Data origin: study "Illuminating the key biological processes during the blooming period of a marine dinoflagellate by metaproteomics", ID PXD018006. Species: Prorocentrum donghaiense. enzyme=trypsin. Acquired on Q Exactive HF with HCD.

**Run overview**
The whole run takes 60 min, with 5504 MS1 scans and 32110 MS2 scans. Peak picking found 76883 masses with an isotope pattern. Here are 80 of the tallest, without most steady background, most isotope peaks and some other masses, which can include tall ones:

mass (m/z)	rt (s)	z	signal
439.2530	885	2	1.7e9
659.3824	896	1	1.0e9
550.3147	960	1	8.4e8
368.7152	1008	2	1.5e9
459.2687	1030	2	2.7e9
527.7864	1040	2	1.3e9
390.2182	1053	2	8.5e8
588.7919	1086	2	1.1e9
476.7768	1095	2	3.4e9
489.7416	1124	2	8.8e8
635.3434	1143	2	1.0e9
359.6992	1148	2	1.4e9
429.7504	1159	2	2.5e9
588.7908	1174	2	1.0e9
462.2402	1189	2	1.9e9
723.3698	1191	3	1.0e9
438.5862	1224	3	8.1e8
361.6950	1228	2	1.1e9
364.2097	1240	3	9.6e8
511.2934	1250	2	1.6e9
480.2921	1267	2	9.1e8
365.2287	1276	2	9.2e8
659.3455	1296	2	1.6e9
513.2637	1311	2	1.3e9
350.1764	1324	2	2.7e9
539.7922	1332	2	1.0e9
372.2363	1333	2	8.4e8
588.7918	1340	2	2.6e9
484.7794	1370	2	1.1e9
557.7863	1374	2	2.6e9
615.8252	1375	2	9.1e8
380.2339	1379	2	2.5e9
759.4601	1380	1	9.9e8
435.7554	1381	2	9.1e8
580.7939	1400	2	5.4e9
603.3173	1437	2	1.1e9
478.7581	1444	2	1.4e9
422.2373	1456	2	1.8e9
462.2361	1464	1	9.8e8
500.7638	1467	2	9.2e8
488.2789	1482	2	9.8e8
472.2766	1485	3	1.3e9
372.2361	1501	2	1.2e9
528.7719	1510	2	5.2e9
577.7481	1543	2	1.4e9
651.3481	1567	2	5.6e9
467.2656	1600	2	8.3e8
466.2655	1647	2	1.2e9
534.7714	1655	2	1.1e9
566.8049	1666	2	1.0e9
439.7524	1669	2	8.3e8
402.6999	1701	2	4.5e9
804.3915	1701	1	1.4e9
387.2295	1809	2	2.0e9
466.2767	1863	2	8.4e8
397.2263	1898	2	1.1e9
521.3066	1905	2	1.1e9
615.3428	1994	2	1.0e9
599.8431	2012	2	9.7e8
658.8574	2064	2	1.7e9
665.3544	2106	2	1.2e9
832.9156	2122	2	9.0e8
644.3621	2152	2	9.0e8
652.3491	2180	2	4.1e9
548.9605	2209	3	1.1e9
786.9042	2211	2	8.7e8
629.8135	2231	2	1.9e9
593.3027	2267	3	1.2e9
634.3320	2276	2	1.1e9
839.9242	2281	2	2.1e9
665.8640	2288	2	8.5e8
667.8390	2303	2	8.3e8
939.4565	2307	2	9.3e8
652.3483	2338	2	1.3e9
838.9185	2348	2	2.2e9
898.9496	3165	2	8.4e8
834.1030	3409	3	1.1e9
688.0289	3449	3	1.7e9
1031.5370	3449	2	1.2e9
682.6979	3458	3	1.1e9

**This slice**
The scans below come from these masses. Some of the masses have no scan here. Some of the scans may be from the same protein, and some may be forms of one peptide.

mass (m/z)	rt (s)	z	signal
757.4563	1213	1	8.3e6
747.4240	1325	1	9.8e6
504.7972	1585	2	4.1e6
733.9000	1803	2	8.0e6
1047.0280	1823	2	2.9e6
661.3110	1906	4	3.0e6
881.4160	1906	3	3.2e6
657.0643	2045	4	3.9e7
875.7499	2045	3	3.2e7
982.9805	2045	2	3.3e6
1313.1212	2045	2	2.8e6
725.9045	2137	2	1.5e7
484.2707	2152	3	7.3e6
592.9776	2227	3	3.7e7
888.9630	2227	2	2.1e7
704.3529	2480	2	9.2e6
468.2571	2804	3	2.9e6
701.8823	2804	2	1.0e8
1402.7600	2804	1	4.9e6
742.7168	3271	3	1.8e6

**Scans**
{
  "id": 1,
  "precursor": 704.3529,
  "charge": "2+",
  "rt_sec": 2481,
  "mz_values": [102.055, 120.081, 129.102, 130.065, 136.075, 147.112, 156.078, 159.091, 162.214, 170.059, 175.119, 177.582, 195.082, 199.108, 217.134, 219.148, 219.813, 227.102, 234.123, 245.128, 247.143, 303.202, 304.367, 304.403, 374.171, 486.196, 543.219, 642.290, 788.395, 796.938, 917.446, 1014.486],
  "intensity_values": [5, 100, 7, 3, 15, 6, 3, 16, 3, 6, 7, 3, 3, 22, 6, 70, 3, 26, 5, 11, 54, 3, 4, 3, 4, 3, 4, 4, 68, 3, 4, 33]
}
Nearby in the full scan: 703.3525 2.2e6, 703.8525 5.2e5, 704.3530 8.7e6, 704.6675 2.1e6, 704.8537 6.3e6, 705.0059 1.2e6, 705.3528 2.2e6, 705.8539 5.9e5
Fragment assignments: y1 at 147.112, y3 at 303.202, y8 at 788.395, y9 at 917.446, y10 at 1014.486, b2 at 247.143, y1-H2O at 129.102, a2 at 219.148, internal PE-CO at 199.108, internal FP-CO at 217.134, internal PE at 227.102, internal FP at 245.128, internal FPE at 374.171, internal PGAMEG at 543.219, immonium E at 102.055, immonium F at 120.081
Potential peptides:
1. FVFPEPGAMEGVK - 99%

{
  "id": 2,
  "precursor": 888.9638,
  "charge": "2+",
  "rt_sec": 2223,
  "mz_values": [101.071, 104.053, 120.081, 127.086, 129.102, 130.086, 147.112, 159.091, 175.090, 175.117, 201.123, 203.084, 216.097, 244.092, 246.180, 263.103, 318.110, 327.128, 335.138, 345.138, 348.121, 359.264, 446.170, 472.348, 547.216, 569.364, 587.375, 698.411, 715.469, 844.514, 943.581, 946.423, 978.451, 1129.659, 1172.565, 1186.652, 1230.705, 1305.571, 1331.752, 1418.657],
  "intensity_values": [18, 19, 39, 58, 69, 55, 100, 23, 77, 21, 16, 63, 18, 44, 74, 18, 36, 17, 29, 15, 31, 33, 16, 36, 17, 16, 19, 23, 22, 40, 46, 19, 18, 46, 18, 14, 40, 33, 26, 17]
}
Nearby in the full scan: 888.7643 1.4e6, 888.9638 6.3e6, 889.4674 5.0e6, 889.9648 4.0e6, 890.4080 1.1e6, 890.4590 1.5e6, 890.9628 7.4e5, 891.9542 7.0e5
Fragment assignments: y1 at 147.112, y2 at 246.180, y3 at 359.264, y4 at 472.348, y5 at 587.375, y6 at 715.469, y7 at 844.514, y8 at 943.581, y9 at 1129.659, y10 at 1230.705, y11 at 1331.752, b2 at 203.084, b3 at 318.110, b4 at 446.170, b5 at 547.216, b11 at 1305.571, b12 at 1418.657, y1-H2O at 129.102, y1-NH3 at 130.086, y5-H2O at 569.364, a2 at 175.090, internal DQ-CO at 216.097, internal DQ at 244.092, internal DQT-H2O at 327.128, internal DQT at 345.138, immonium Q at 101.071, immonium M at 104.053, immonium W at 159.091
Potential peptides:
1. AMDQTTWVEKDILVK - 99%

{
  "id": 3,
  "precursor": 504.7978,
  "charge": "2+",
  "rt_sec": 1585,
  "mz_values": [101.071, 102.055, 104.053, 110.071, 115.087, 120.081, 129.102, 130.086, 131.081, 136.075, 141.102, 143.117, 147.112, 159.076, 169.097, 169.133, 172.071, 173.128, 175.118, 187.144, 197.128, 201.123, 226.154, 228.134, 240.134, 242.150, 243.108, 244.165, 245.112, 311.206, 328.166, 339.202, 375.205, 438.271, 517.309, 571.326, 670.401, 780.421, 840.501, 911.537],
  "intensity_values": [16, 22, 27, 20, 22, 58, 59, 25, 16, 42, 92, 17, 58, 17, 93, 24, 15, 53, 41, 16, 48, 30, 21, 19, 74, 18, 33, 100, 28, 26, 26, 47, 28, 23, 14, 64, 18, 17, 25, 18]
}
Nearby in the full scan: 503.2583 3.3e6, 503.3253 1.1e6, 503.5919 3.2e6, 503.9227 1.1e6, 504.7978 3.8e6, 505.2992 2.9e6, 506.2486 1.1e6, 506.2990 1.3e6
Fragment assignments: y1 at 147.112, y2 at 244.165, y3 at 375.205, y5 at 571.326, y8 at 840.501, y9 at 911.537, b2 at 169.097, b3 at 240.134, b4 at 339.202, b5 at 438.271, y1-H2O at 129.102, y1-NH3 at 130.086, y2-H2O at 226.154, b6-H2O at 517.309, a2 at 141.102, a4 at 311.206, internal VP-CO at 169.133, internal VP at 197.128, internal AAV at 242.150, internal PVM at 328.166, immonium M at 104.053
Potential peptides:
1. PAAVVPVMPK - 99%

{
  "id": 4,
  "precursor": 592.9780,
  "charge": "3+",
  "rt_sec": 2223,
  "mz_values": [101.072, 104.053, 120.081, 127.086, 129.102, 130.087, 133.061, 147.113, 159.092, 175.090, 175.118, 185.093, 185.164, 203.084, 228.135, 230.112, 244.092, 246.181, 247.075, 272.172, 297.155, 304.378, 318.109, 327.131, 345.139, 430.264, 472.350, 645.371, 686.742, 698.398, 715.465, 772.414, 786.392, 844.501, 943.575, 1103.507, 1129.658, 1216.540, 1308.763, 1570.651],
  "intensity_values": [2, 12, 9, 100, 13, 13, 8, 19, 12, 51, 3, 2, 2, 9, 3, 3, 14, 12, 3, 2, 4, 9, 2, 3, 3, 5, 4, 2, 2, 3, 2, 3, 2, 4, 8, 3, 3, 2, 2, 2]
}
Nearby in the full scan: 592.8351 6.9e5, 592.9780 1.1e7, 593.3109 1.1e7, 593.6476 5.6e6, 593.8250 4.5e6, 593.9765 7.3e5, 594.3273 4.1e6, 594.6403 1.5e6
The same neutral mass as scan 2, at another charge and at about the same time. The peaks in common include that scan's b3, y1, y2, y4, y6, y7, y8 and y9.
Fragment assignments: y1 at 147.113, y2 at 246.181, y4 at 472.350, y6 at 715.465, y7 at 844.501, y8 at 943.575, y9 at 1129.658, b2 at 203.084, b3 at 318.109, y1-H2O at 129.102, y1-NH3 at 130.087, a2 at 175.090, internal QT at 230.112, internal DQ at 244.092, internal MD at 247.075, internal DQT-H2O at 327.131, internal DQT at 345.139, immonium Q at 101.072, immonium M at 104.053, immonium W at 159.092
Potential peptides:
1. AMDQTTWVEKDILVK - 99%

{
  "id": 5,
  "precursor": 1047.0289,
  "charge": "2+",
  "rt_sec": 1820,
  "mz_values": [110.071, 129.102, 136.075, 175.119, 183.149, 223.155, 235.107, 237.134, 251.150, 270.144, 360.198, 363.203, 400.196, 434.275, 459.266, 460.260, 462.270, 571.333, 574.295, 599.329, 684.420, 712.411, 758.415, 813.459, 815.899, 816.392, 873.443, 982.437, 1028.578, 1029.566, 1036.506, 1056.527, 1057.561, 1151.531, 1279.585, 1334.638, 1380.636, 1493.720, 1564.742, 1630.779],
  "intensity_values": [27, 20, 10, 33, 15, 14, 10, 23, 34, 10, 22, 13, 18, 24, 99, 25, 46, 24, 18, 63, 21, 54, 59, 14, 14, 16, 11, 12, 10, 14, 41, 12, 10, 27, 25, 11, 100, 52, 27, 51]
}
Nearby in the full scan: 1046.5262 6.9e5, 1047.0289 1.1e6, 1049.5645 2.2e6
Fragment assignments: y1 at 175.119, y3 at 360.198, y4 at 459.266, y5 at 574.295, y7 at 758.415, y8 at 873.443, y9 at 1036.506, y10 at 1151.531, y11 at 1279.585, y12 at 1380.636, y13 at 1493.720, y14 at 1630.779, y14(2+) at 815.899, b3 at 363.203, b4 at 462.270, b5 at 599.329, b6 at 712.411, b7 at 813.459, b11 at 1334.638, a4 at 434.275, a5 at 571.333, a6 at 684.420, internal HL-CO at 223.155, internal AY at 235.107, internal VH at 237.134, internal HL at 251.150, internal YVH at 400.196, immonium H at 110.071, immonium Y at 136.075
Potential peptides:
1. KAYVHLTQDYDALDVANR via the M+1 peak - 99%

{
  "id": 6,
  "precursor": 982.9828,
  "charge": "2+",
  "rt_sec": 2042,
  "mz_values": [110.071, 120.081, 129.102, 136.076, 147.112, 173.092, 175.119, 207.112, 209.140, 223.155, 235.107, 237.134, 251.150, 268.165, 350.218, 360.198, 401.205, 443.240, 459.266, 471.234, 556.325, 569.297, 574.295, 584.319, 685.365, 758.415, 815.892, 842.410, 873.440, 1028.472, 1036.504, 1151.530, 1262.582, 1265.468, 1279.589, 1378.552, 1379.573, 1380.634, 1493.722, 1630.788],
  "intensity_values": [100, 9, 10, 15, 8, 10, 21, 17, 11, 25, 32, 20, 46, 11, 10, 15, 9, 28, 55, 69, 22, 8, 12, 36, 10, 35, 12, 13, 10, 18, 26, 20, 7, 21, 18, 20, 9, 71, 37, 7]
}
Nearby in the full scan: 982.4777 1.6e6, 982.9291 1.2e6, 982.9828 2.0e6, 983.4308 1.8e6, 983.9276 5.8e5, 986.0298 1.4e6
Fragment assignments: y1 at 175.119, y3 at 360.198, y4 at 459.266, y5 at 574.295, y7 at 758.415, y8 at 873.440, y9 at 1036.504, y10 at 1151.530, y11 at 1279.589, y12 at 1380.634, y13 at 1493.722, y14 at 1630.788, y14(2+) at 815.892, b2 at 235.107, b4 at 471.234, b5 at 584.319, b6 at 685.365, a2 at 207.112, a4 at 443.240, a5 at 556.325, internal VH-CO at 209.140, internal HL-CO at 223.155, internal VH at 237.134, internal HL at 251.150, internal VHL at 350.218, immonium H at 110.071, immonium Y at 136.076
Potential peptides:
1. AYVHLTQDYDALDVANR via the M+1 peak - 99%

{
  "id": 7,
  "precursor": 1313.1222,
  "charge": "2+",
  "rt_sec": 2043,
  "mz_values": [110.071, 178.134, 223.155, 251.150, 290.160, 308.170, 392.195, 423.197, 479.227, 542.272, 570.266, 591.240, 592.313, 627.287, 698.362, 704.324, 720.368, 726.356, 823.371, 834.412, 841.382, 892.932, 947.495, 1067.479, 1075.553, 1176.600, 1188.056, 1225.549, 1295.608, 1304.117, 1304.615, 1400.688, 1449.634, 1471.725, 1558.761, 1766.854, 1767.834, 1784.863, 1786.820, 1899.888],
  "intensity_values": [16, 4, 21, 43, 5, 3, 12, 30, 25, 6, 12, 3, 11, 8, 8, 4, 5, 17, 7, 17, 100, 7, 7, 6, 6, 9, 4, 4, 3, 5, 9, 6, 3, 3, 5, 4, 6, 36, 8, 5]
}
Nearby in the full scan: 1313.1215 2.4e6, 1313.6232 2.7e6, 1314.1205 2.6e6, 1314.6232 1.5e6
Fragment assignments: y4 at 392.195, y5 at 479.227, y6 at 592.313, y7 at 720.368, y8 at 834.412, y9 at 947.495, y10 at 1075.553, y11 at 1176.600, y13 at 1400.688, y14 at 1471.725, y15 at 1558.761, y17 at 1784.863, y17(2+) at 892.932, y18 at 1899.888, y23(2+) at 1188.056, b2 at 251.150, b3 at 308.170, b4 at 423.197, b5 at 570.266, b6 at 627.287, b7 at 726.356, b8 at 841.382, b10 at 1067.479, b12 at 1225.549, b14 at 1449.634, y17-H2O at 1766.854, y17-NH3 at 1767.834, b3-H2O at 290.160, b8-H2O at 823.371, a2 at 223.155, a5 at 542.272, a7 at 698.362, precursor-H2O(2+) at 1304.117, precursor-NH3(2+) at 1304.615, immonium H at 110.071
Potential peptides:
1. HLGDFGVDPESASHTQINQLSGGMK - 99%

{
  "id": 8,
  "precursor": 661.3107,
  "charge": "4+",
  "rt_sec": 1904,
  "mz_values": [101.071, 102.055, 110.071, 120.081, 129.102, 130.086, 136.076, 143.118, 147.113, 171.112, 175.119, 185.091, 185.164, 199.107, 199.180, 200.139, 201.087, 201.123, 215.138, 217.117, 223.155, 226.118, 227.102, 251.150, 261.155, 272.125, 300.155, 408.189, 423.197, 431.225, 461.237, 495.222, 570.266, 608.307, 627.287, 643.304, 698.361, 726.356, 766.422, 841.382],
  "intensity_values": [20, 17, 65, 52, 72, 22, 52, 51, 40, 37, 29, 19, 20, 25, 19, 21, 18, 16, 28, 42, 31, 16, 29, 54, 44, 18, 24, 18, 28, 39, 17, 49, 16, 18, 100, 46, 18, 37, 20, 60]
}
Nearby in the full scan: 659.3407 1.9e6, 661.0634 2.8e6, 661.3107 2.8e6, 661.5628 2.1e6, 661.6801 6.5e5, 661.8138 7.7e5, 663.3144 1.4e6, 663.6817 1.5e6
Fragment assignments: y1 at 147.113, y4 at 408.189, y5 at 495.222, y6 at 608.307, b2 at 251.150, b4 at 423.197, b5 at 570.266, b6 at 627.287, b7 at 726.356, b8 at 841.382, y1-H2O at 129.102, y1-NH3 at 130.086, y5-CH4SO at 431.225, a2 at 223.155, a7 at 698.361, internal LG-CO at 143.118, internal LG at 171.112, internal PE-CO at 199.107, internal LS at 201.123, internal PE at 227.102, internal GVD at 272.125, immonium Q at 101.071, immonium E at 102.055, immonium H at 110.071, immonium F at 120.081
Potential peptides:
1. HLGDFGVDPESASHTQINQLSGGM[Oxidation]K via the M+1 peak - 35%
2. HLGDFGVDPESASHTQIN[Deamidated]QLSGGM[Oxidation]K - 30%
3. HLGDFGVDPESASHTQINQ[Deamidated]LSGGM[Oxidation]K - 10%
4. HLGDFGVDPESASHTQ[Deamidated]INQLSGGM[Oxidation]K - 10%

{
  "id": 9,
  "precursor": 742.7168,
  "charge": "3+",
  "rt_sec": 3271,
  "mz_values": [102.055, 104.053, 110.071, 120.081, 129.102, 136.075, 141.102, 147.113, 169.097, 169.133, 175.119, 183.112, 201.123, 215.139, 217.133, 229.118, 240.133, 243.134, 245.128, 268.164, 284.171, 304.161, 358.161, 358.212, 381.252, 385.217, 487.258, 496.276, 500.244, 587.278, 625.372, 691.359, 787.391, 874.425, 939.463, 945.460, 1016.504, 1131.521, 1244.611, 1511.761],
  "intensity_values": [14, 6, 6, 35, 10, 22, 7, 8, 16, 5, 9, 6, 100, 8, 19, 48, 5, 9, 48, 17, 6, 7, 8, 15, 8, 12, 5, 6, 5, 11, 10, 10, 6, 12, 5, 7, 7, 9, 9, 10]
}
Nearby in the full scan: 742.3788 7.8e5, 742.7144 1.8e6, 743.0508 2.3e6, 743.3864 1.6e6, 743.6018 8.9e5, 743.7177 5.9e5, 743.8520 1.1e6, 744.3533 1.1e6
Fragment assignments: y1 at 147.113, y2 at 284.171, y3 at 385.217, y4 at 500.244, y5 at 587.278, y7 at 787.391, y8 at 874.425, y9 at 945.460, y10 at 1016.504, y12 at 1244.611, y15 at 1511.761, b2 at 229.118, b3 at 358.161, y1-H2O at 129.102, a2 at 201.123, internal PA-CO at 141.102, internal PA at 169.097, internal LE-CO at 215.139, internal PF-CO at 217.133, internal LE at 243.134, internal PF at 245.128, internal PAV at 268.164, internal PFL at 358.212, internal LPAV at 381.252, internal PAVVE at 496.276, internal PFLPAV at 625.372, immonium E at 102.055, immonium H at 110.071, immonium F at 120.081
Potential peptides:
1. DLEPFLPAVVEAASSISN[Deamidated]THK - 99%

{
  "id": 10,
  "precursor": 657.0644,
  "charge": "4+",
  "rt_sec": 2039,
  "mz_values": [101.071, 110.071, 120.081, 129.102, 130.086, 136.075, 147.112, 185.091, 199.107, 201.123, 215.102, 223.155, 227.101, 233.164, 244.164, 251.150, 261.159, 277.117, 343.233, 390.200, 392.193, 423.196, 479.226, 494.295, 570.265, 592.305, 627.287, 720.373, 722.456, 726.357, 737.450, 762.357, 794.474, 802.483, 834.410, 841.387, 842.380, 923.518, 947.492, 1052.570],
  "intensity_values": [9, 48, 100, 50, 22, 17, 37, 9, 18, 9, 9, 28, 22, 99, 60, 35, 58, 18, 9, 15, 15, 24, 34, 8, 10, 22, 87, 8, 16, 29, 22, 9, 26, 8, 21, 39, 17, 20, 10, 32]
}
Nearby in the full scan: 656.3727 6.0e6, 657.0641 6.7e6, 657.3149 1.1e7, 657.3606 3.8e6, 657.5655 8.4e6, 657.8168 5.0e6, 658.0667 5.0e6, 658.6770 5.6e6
Same neutral mass as scan 7, in a different charge state and at about the same time. Recurring here: scan 7's b7, b8, y4, y5, y6, y7, y8 and y9.
Fragment assignments: y1 at 147.112, y4 at 392.193, y5 at 479.226, y6 at 592.305, y7 at 720.373, y8 at 834.410, y9 at 947.492, b2 at 251.150, b4 at 423.196, b5 at 570.265, b6 at 627.287, b7 at 726.357, b8 at 841.387, y1-H2O at 129.102, y1-NH3 at 130.086, a2 at 223.155, internal PE-CO at 199.107, internal LS at 201.123, internal VD at 215.102, internal PE at 227.101, immonium Q at 101.071, immonium H at 110.071, immonium F at 120.081
Potential peptides:
1. HLGDFGVDPESASHTQINQLSGGMK - 99%

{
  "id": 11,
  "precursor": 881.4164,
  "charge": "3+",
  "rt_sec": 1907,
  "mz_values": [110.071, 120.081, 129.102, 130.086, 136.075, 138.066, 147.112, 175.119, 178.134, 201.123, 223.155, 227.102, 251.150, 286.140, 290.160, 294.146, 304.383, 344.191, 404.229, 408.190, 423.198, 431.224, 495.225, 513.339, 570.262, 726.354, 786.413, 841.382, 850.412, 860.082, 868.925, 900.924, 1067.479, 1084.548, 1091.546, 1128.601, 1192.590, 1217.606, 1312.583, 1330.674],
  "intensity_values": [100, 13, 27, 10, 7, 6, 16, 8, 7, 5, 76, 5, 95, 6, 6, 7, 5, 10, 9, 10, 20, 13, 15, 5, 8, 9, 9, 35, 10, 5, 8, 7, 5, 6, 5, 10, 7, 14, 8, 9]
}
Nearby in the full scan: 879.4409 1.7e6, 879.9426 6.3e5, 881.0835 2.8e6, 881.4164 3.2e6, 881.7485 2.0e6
Fragment assignments: y1 at 147.112, y2 at 294.146, y4 at 408.190, y5 at 495.225, y8 at 850.412, y10 at 1091.546, y11 at 1192.590, y17(2+) at 900.924, b2 at 251.150, b4 at 423.198, b5 at 570.262, b7 at 726.354, b8 at 841.382, b10 at 1067.479, b13 at 1312.583, y1-H2O at 129.102, y1-NH3 at 130.086, y4-CH4SO at 344.191, y5-CH4SO at 431.224, y8-CH4SO at 786.413, y11-CH4SO at 1128.601, y17-CH4SO(2+) at 868.925, b3-H2O at 290.160, a2 at 223.155, internal LS at 201.123, internal PE at 227.102, internal LGD at 286.140, immonium H at 110.071, immonium F at 120.081
Potential peptides:
1. HLGDFGVDPESASHTQINQLSGGM[Oxidation]K via the M+1 peak - 99%

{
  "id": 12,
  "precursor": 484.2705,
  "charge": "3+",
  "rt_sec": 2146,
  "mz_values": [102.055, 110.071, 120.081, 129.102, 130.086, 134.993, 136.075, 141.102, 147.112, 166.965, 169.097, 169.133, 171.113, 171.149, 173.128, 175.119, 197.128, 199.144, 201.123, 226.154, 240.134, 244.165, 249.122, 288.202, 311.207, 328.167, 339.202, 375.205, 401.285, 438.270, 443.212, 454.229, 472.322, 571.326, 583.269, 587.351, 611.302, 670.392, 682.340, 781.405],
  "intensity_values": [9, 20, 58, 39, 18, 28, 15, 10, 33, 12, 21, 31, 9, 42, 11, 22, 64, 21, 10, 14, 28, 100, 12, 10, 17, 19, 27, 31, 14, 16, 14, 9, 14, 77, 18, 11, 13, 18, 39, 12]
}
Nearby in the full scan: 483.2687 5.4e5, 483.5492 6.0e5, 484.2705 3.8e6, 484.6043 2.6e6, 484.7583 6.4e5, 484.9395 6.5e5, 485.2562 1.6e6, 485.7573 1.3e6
Against scan 3, this peptide measures about 442.21 Da heavier. Recurring here: that scan's y1, y2, y3 and y5. Moved by the same mass: that scan's b2 to 611.302 (b6 here), b3 to 682.340 (b7 here), b4 to 781.405 (b8 here).
Fragment assignments: y1 at 147.112, y2 at 244.165, y3 at 375.205, y5 at 571.326, y6 at 670.392, b2 at 199.144, b4 at 443.212, b6 at 611.302, b7 at 682.340, b8 at 781.405, y1-H2O at 129.102, y1-NH3 at 130.086, y2-H2O at 226.154, a2 at 171.149, internal PA-CO at 141.102, internal PA at 169.097, internal VP-CO at 169.133, internal AV at 171.113, internal VP at 197.128, internal PAA at 240.134, internal PVM at 328.167, internal PAAV at 339.202, internal PAAVV at 438.270, immonium E at 102.055
Potential peptides:
1. VVEDPAAVVPVMPK - 99%

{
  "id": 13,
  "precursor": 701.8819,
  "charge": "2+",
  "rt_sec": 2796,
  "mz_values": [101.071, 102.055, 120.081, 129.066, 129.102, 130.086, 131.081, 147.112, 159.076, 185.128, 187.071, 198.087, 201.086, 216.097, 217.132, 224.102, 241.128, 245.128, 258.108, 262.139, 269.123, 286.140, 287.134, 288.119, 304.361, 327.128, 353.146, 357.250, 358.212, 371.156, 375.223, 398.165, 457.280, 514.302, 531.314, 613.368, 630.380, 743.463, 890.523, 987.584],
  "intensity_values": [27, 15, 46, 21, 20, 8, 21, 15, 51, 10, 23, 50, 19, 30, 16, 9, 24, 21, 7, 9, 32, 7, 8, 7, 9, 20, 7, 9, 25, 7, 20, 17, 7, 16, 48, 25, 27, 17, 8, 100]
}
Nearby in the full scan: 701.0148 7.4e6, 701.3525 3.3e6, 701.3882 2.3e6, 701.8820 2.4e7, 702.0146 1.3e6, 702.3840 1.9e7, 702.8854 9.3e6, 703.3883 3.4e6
Fragment assignments: y1 at 147.112, y2 at 262.139, y3 at 375.223, y5 at 531.314, y6 at 630.380, y7 at 743.463, y8 at 890.523, y9 at 987.584, b2 at 129.066, b3 at 216.097, b4 at 287.134, y1-H2O at 129.102, y1-NH3 at 130.086, b3-H2O at 198.087, b4-H2O at 269.123, b5-H2O at 398.165, a2 at 101.071, internal AS-CO at 131.081, internal AS at 159.076, internal AE at 201.086, internal PF-CO at 217.132, internal PF at 245.128, internal SAE at 288.119, internal PFL at 358.212, internal PFLV at 457.280, internal PFLVG at 514.302, internal PFLVGV at 613.368, immonium E at 102.055, immonium F at 120.081
Potential peptides:
1. GASAEPFLVGVLDK - 99%

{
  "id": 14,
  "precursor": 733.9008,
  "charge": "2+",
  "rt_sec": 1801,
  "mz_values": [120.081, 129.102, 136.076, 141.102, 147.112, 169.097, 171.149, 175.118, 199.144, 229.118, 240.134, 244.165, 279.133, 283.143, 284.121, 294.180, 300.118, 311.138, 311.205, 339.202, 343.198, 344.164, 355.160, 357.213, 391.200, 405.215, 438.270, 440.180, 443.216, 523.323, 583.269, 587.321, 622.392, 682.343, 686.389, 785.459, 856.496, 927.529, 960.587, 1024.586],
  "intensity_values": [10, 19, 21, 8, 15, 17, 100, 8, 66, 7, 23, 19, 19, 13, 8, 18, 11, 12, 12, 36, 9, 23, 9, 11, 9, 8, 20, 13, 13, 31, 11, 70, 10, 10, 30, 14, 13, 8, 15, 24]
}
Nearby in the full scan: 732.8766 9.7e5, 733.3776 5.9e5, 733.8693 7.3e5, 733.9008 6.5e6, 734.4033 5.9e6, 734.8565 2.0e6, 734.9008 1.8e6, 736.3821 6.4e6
Against scan 12, this peptide measures about 16.00 Da heavier. The peaks in common include that scan's b2, b4, b7, y1 and y2. Shifted by that mass: scan 12's y3 to 391.200, y5 to 587.321, y6 to 686.389.
Fragment assignments: y1 at 147.112, y2 at 244.165, y3 at 391.200, y5 at 587.321, y6 at 686.389, y7 at 785.459, y8 at 856.496, y9 at 927.529, y10 at 1024.586, b2 at 199.144, b4 at 443.216, b7 at 682.343, y1-H2O at 129.102, y5-CH4SO at 523.323, y6-CH4SO at 622.392, y10-CH4SO at 960.587, a2 at 171.149, internal PA-CO at 141.102, internal PA at 169.097, internal VE at 229.118, internal PAA at 240.134, internal DPA at 284.121, internal PAAV at 339.202, internal PVM[Oxidation] at 344.164, internal DPAA at 355.160, internal PAAVV at 438.270
Potential peptides:
1. VVEDPAAVVPVM[Oxidation]PK - 99%

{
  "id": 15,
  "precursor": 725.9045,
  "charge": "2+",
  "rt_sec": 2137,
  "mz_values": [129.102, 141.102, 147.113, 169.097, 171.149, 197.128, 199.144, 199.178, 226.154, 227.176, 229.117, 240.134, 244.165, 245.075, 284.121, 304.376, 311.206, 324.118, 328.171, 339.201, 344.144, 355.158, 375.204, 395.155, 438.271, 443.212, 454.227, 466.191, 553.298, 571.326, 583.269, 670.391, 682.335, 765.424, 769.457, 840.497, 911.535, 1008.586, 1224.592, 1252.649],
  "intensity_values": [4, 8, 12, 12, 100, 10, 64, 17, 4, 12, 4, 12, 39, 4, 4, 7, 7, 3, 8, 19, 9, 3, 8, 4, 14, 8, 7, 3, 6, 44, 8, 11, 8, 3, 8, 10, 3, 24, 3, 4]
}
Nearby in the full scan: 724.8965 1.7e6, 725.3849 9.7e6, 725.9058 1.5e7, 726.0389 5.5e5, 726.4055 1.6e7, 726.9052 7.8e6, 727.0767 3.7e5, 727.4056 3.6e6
The same neutral mass as scan 12, at another charge and at about the same time. Shared peaks include scan 12's b2, b4, b7, y1, y2, y3, y5 and y6.
Fragment assignments: y1 at 147.113, y2 at 244.165, y3 at 375.204, y5 at 571.326, y6 at 670.391, y7 at 769.457, y8 at 840.497, y9 at 911.535, y10 at 1008.586, y12 at 1252.649, b2 at 199.144, b4 at 443.212, b7 at 682.335, y1-H2O at 129.102, y2-H2O at 226.154, y11-H2O(2+) at 553.298, a2 at 171.149, internal PA-CO at 141.102, internal PA at 169.097, internal VP at 197.128, internal VE at 229.117, internal PAA at 240.134, internal ED at 245.075, internal DPA at 284.121, internal PAAV at 339.201, internal VED at 344.144, internal DPAA at 355.158, internal PAAVV at 438.271
Potential peptides:
1. VVEDPAAVVPVMPK - 99%

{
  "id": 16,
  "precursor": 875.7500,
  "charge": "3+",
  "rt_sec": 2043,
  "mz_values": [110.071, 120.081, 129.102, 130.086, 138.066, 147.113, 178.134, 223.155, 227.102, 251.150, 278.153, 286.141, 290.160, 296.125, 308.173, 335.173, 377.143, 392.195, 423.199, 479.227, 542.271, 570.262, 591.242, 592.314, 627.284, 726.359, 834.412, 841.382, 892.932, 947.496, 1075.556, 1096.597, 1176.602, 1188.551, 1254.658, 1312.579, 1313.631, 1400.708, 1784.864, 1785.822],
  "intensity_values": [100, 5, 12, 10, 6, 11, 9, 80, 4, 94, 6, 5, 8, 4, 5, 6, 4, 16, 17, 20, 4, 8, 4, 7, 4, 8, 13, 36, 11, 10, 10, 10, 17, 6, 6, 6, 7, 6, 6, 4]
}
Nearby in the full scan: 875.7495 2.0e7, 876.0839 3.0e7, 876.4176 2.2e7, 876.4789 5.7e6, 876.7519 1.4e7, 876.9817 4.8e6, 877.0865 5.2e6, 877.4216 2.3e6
Same neutral mass as scan 10, in a different charge state and at about the same time. Recurring here: that scan's b7, b8, y1, y4, y5, y6, y8 and y9.
Fragment assignments: y1 at 147.113, y2 at 278.153, y3 at 335.173, y4 at 392.195, y5 at 479.227, y6 at 592.314, y8 at 834.412, y9 at 947.496, y10 at 1075.556, y11 at 1176.602, y17 at 1784.864, y17(2+) at 892.932, b2 at 251.150, b3 at 308.173, b4 at 423.199, b5 at 570.262, b6 at 627.284, b7 at 726.359, b8 at 841.382, b13 at 1312.579, y1-H2O at 129.102, y1-NH3 at 130.086, b3-H2O at 290.160, a2 at 223.155, a5 at 542.271, internal PE at 227.102, internal LGD at 286.141, internal GDFG at 377.143, immonium H at 110.071, immonium F at 120.081
Potential peptides:
1. HLGDFGVDPESASHTQINQLSGGMK - 99%

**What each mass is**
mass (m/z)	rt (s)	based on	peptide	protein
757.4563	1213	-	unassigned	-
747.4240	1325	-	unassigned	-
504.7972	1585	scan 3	PAAVVPVMPK	a variant or close relative of ABC transporter domain-containing protein (A0ABN9RVK7)
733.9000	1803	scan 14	VVEDPAAVVPVM[Oxidation]PK	a variant or close relative of ABC transporter domain-containing protein (A0ABN9RVK7)
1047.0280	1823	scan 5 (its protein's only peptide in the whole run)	KAYVHLTQDYDALDVANR via the M+1 peak	Large ribosomal subunit protein uL23 N-terminal domain-containing protein (A0ABN9PUI2) (rests on one peptide)
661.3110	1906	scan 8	HLGDFGVDPESASHTQINQLSGGM[Oxidation]K via the M+1 peak (modification uncertain)	ABC transporter domain-containing protein (A0ABN9RVK7)
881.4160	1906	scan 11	HLGDFGVDPESASHTQINQLSGGM[Oxidation]K via the M+1 peak	ABC transporter domain-containing protein (A0ABN9RVK7)
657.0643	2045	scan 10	HLGDFGVDPESASHTQINQLSGGMK	ABC transporter domain-containing protein (A0ABN9RVK7)
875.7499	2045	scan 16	HLGDFGVDPESASHTQINQLSGGMK	ABC transporter domain-containing protein (A0ABN9RVK7)
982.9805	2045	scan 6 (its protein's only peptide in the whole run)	AYVHLTQDYDALDVANR via the M+1 peak	Large ribosomal subunit protein uL23 N-terminal domain-containing protein (A0ABN9PUI2) (rests on one peptide)
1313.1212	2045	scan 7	HLGDFGVDPESASHTQINQLSGGMK	ABC transporter domain-containing protein (A0ABN9RVK7)
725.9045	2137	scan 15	VVEDPAAVVPVMPK	a variant or close relative of ABC transporter domain-containing protein (A0ABN9RVK7)
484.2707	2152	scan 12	VVEDPAAVVPVMPK	a variant or close relative of ABC transporter domain-containing protein (A0ABN9RVK7)
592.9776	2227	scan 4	AMDQTTWVEKDILVK	ABC transporter domain-containing protein (A0ABN9RVK7)
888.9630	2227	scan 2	AMDQTTWVEKDILVK	ABC transporter domain-containing protein (A0ABN9RVK7)
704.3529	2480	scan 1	FVFPEPGAMEGVK	ABC transporter domain-containing protein (A0ABN9RVK7)
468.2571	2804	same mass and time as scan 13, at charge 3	GASAEPFLVGVLDK	ABC transporter domain-containing protein (A0ABN9RVK7)
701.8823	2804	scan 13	GASAEPFLVGVLDK	ABC transporter domain-containing protein (A0ABN9RVK7)
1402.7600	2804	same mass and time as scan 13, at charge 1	GASAEPFLVGVLDK	ABC transporter domain-containing protein (A0ABN9RVK7)
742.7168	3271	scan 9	DLEPFLPAVVEAASSISN[Deamidated]THK	ABC transporter domain-containing protein (A0ABN9RVK7)

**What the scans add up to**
- Scans 1, 2, 3, 4, 7, 8, 9, 10, 11, 12, 13, 14, 15 and 16: 7 peptides of ABC transporter domain-containing protein (PCOR1329_LOCUS23944, A0ABN9RVK7, Prorocentrum cordatum) or of its close relatives.
- Scans 5 and 6: 2 peptides of Large ribosomal subunit protein uL23 N-terminal domain-containing protein (PCOR1329_LOCUS5184, A0ABN9PUI2, Prorocentrum cordatum). These scans cover residues 339-356 of its 367 residues.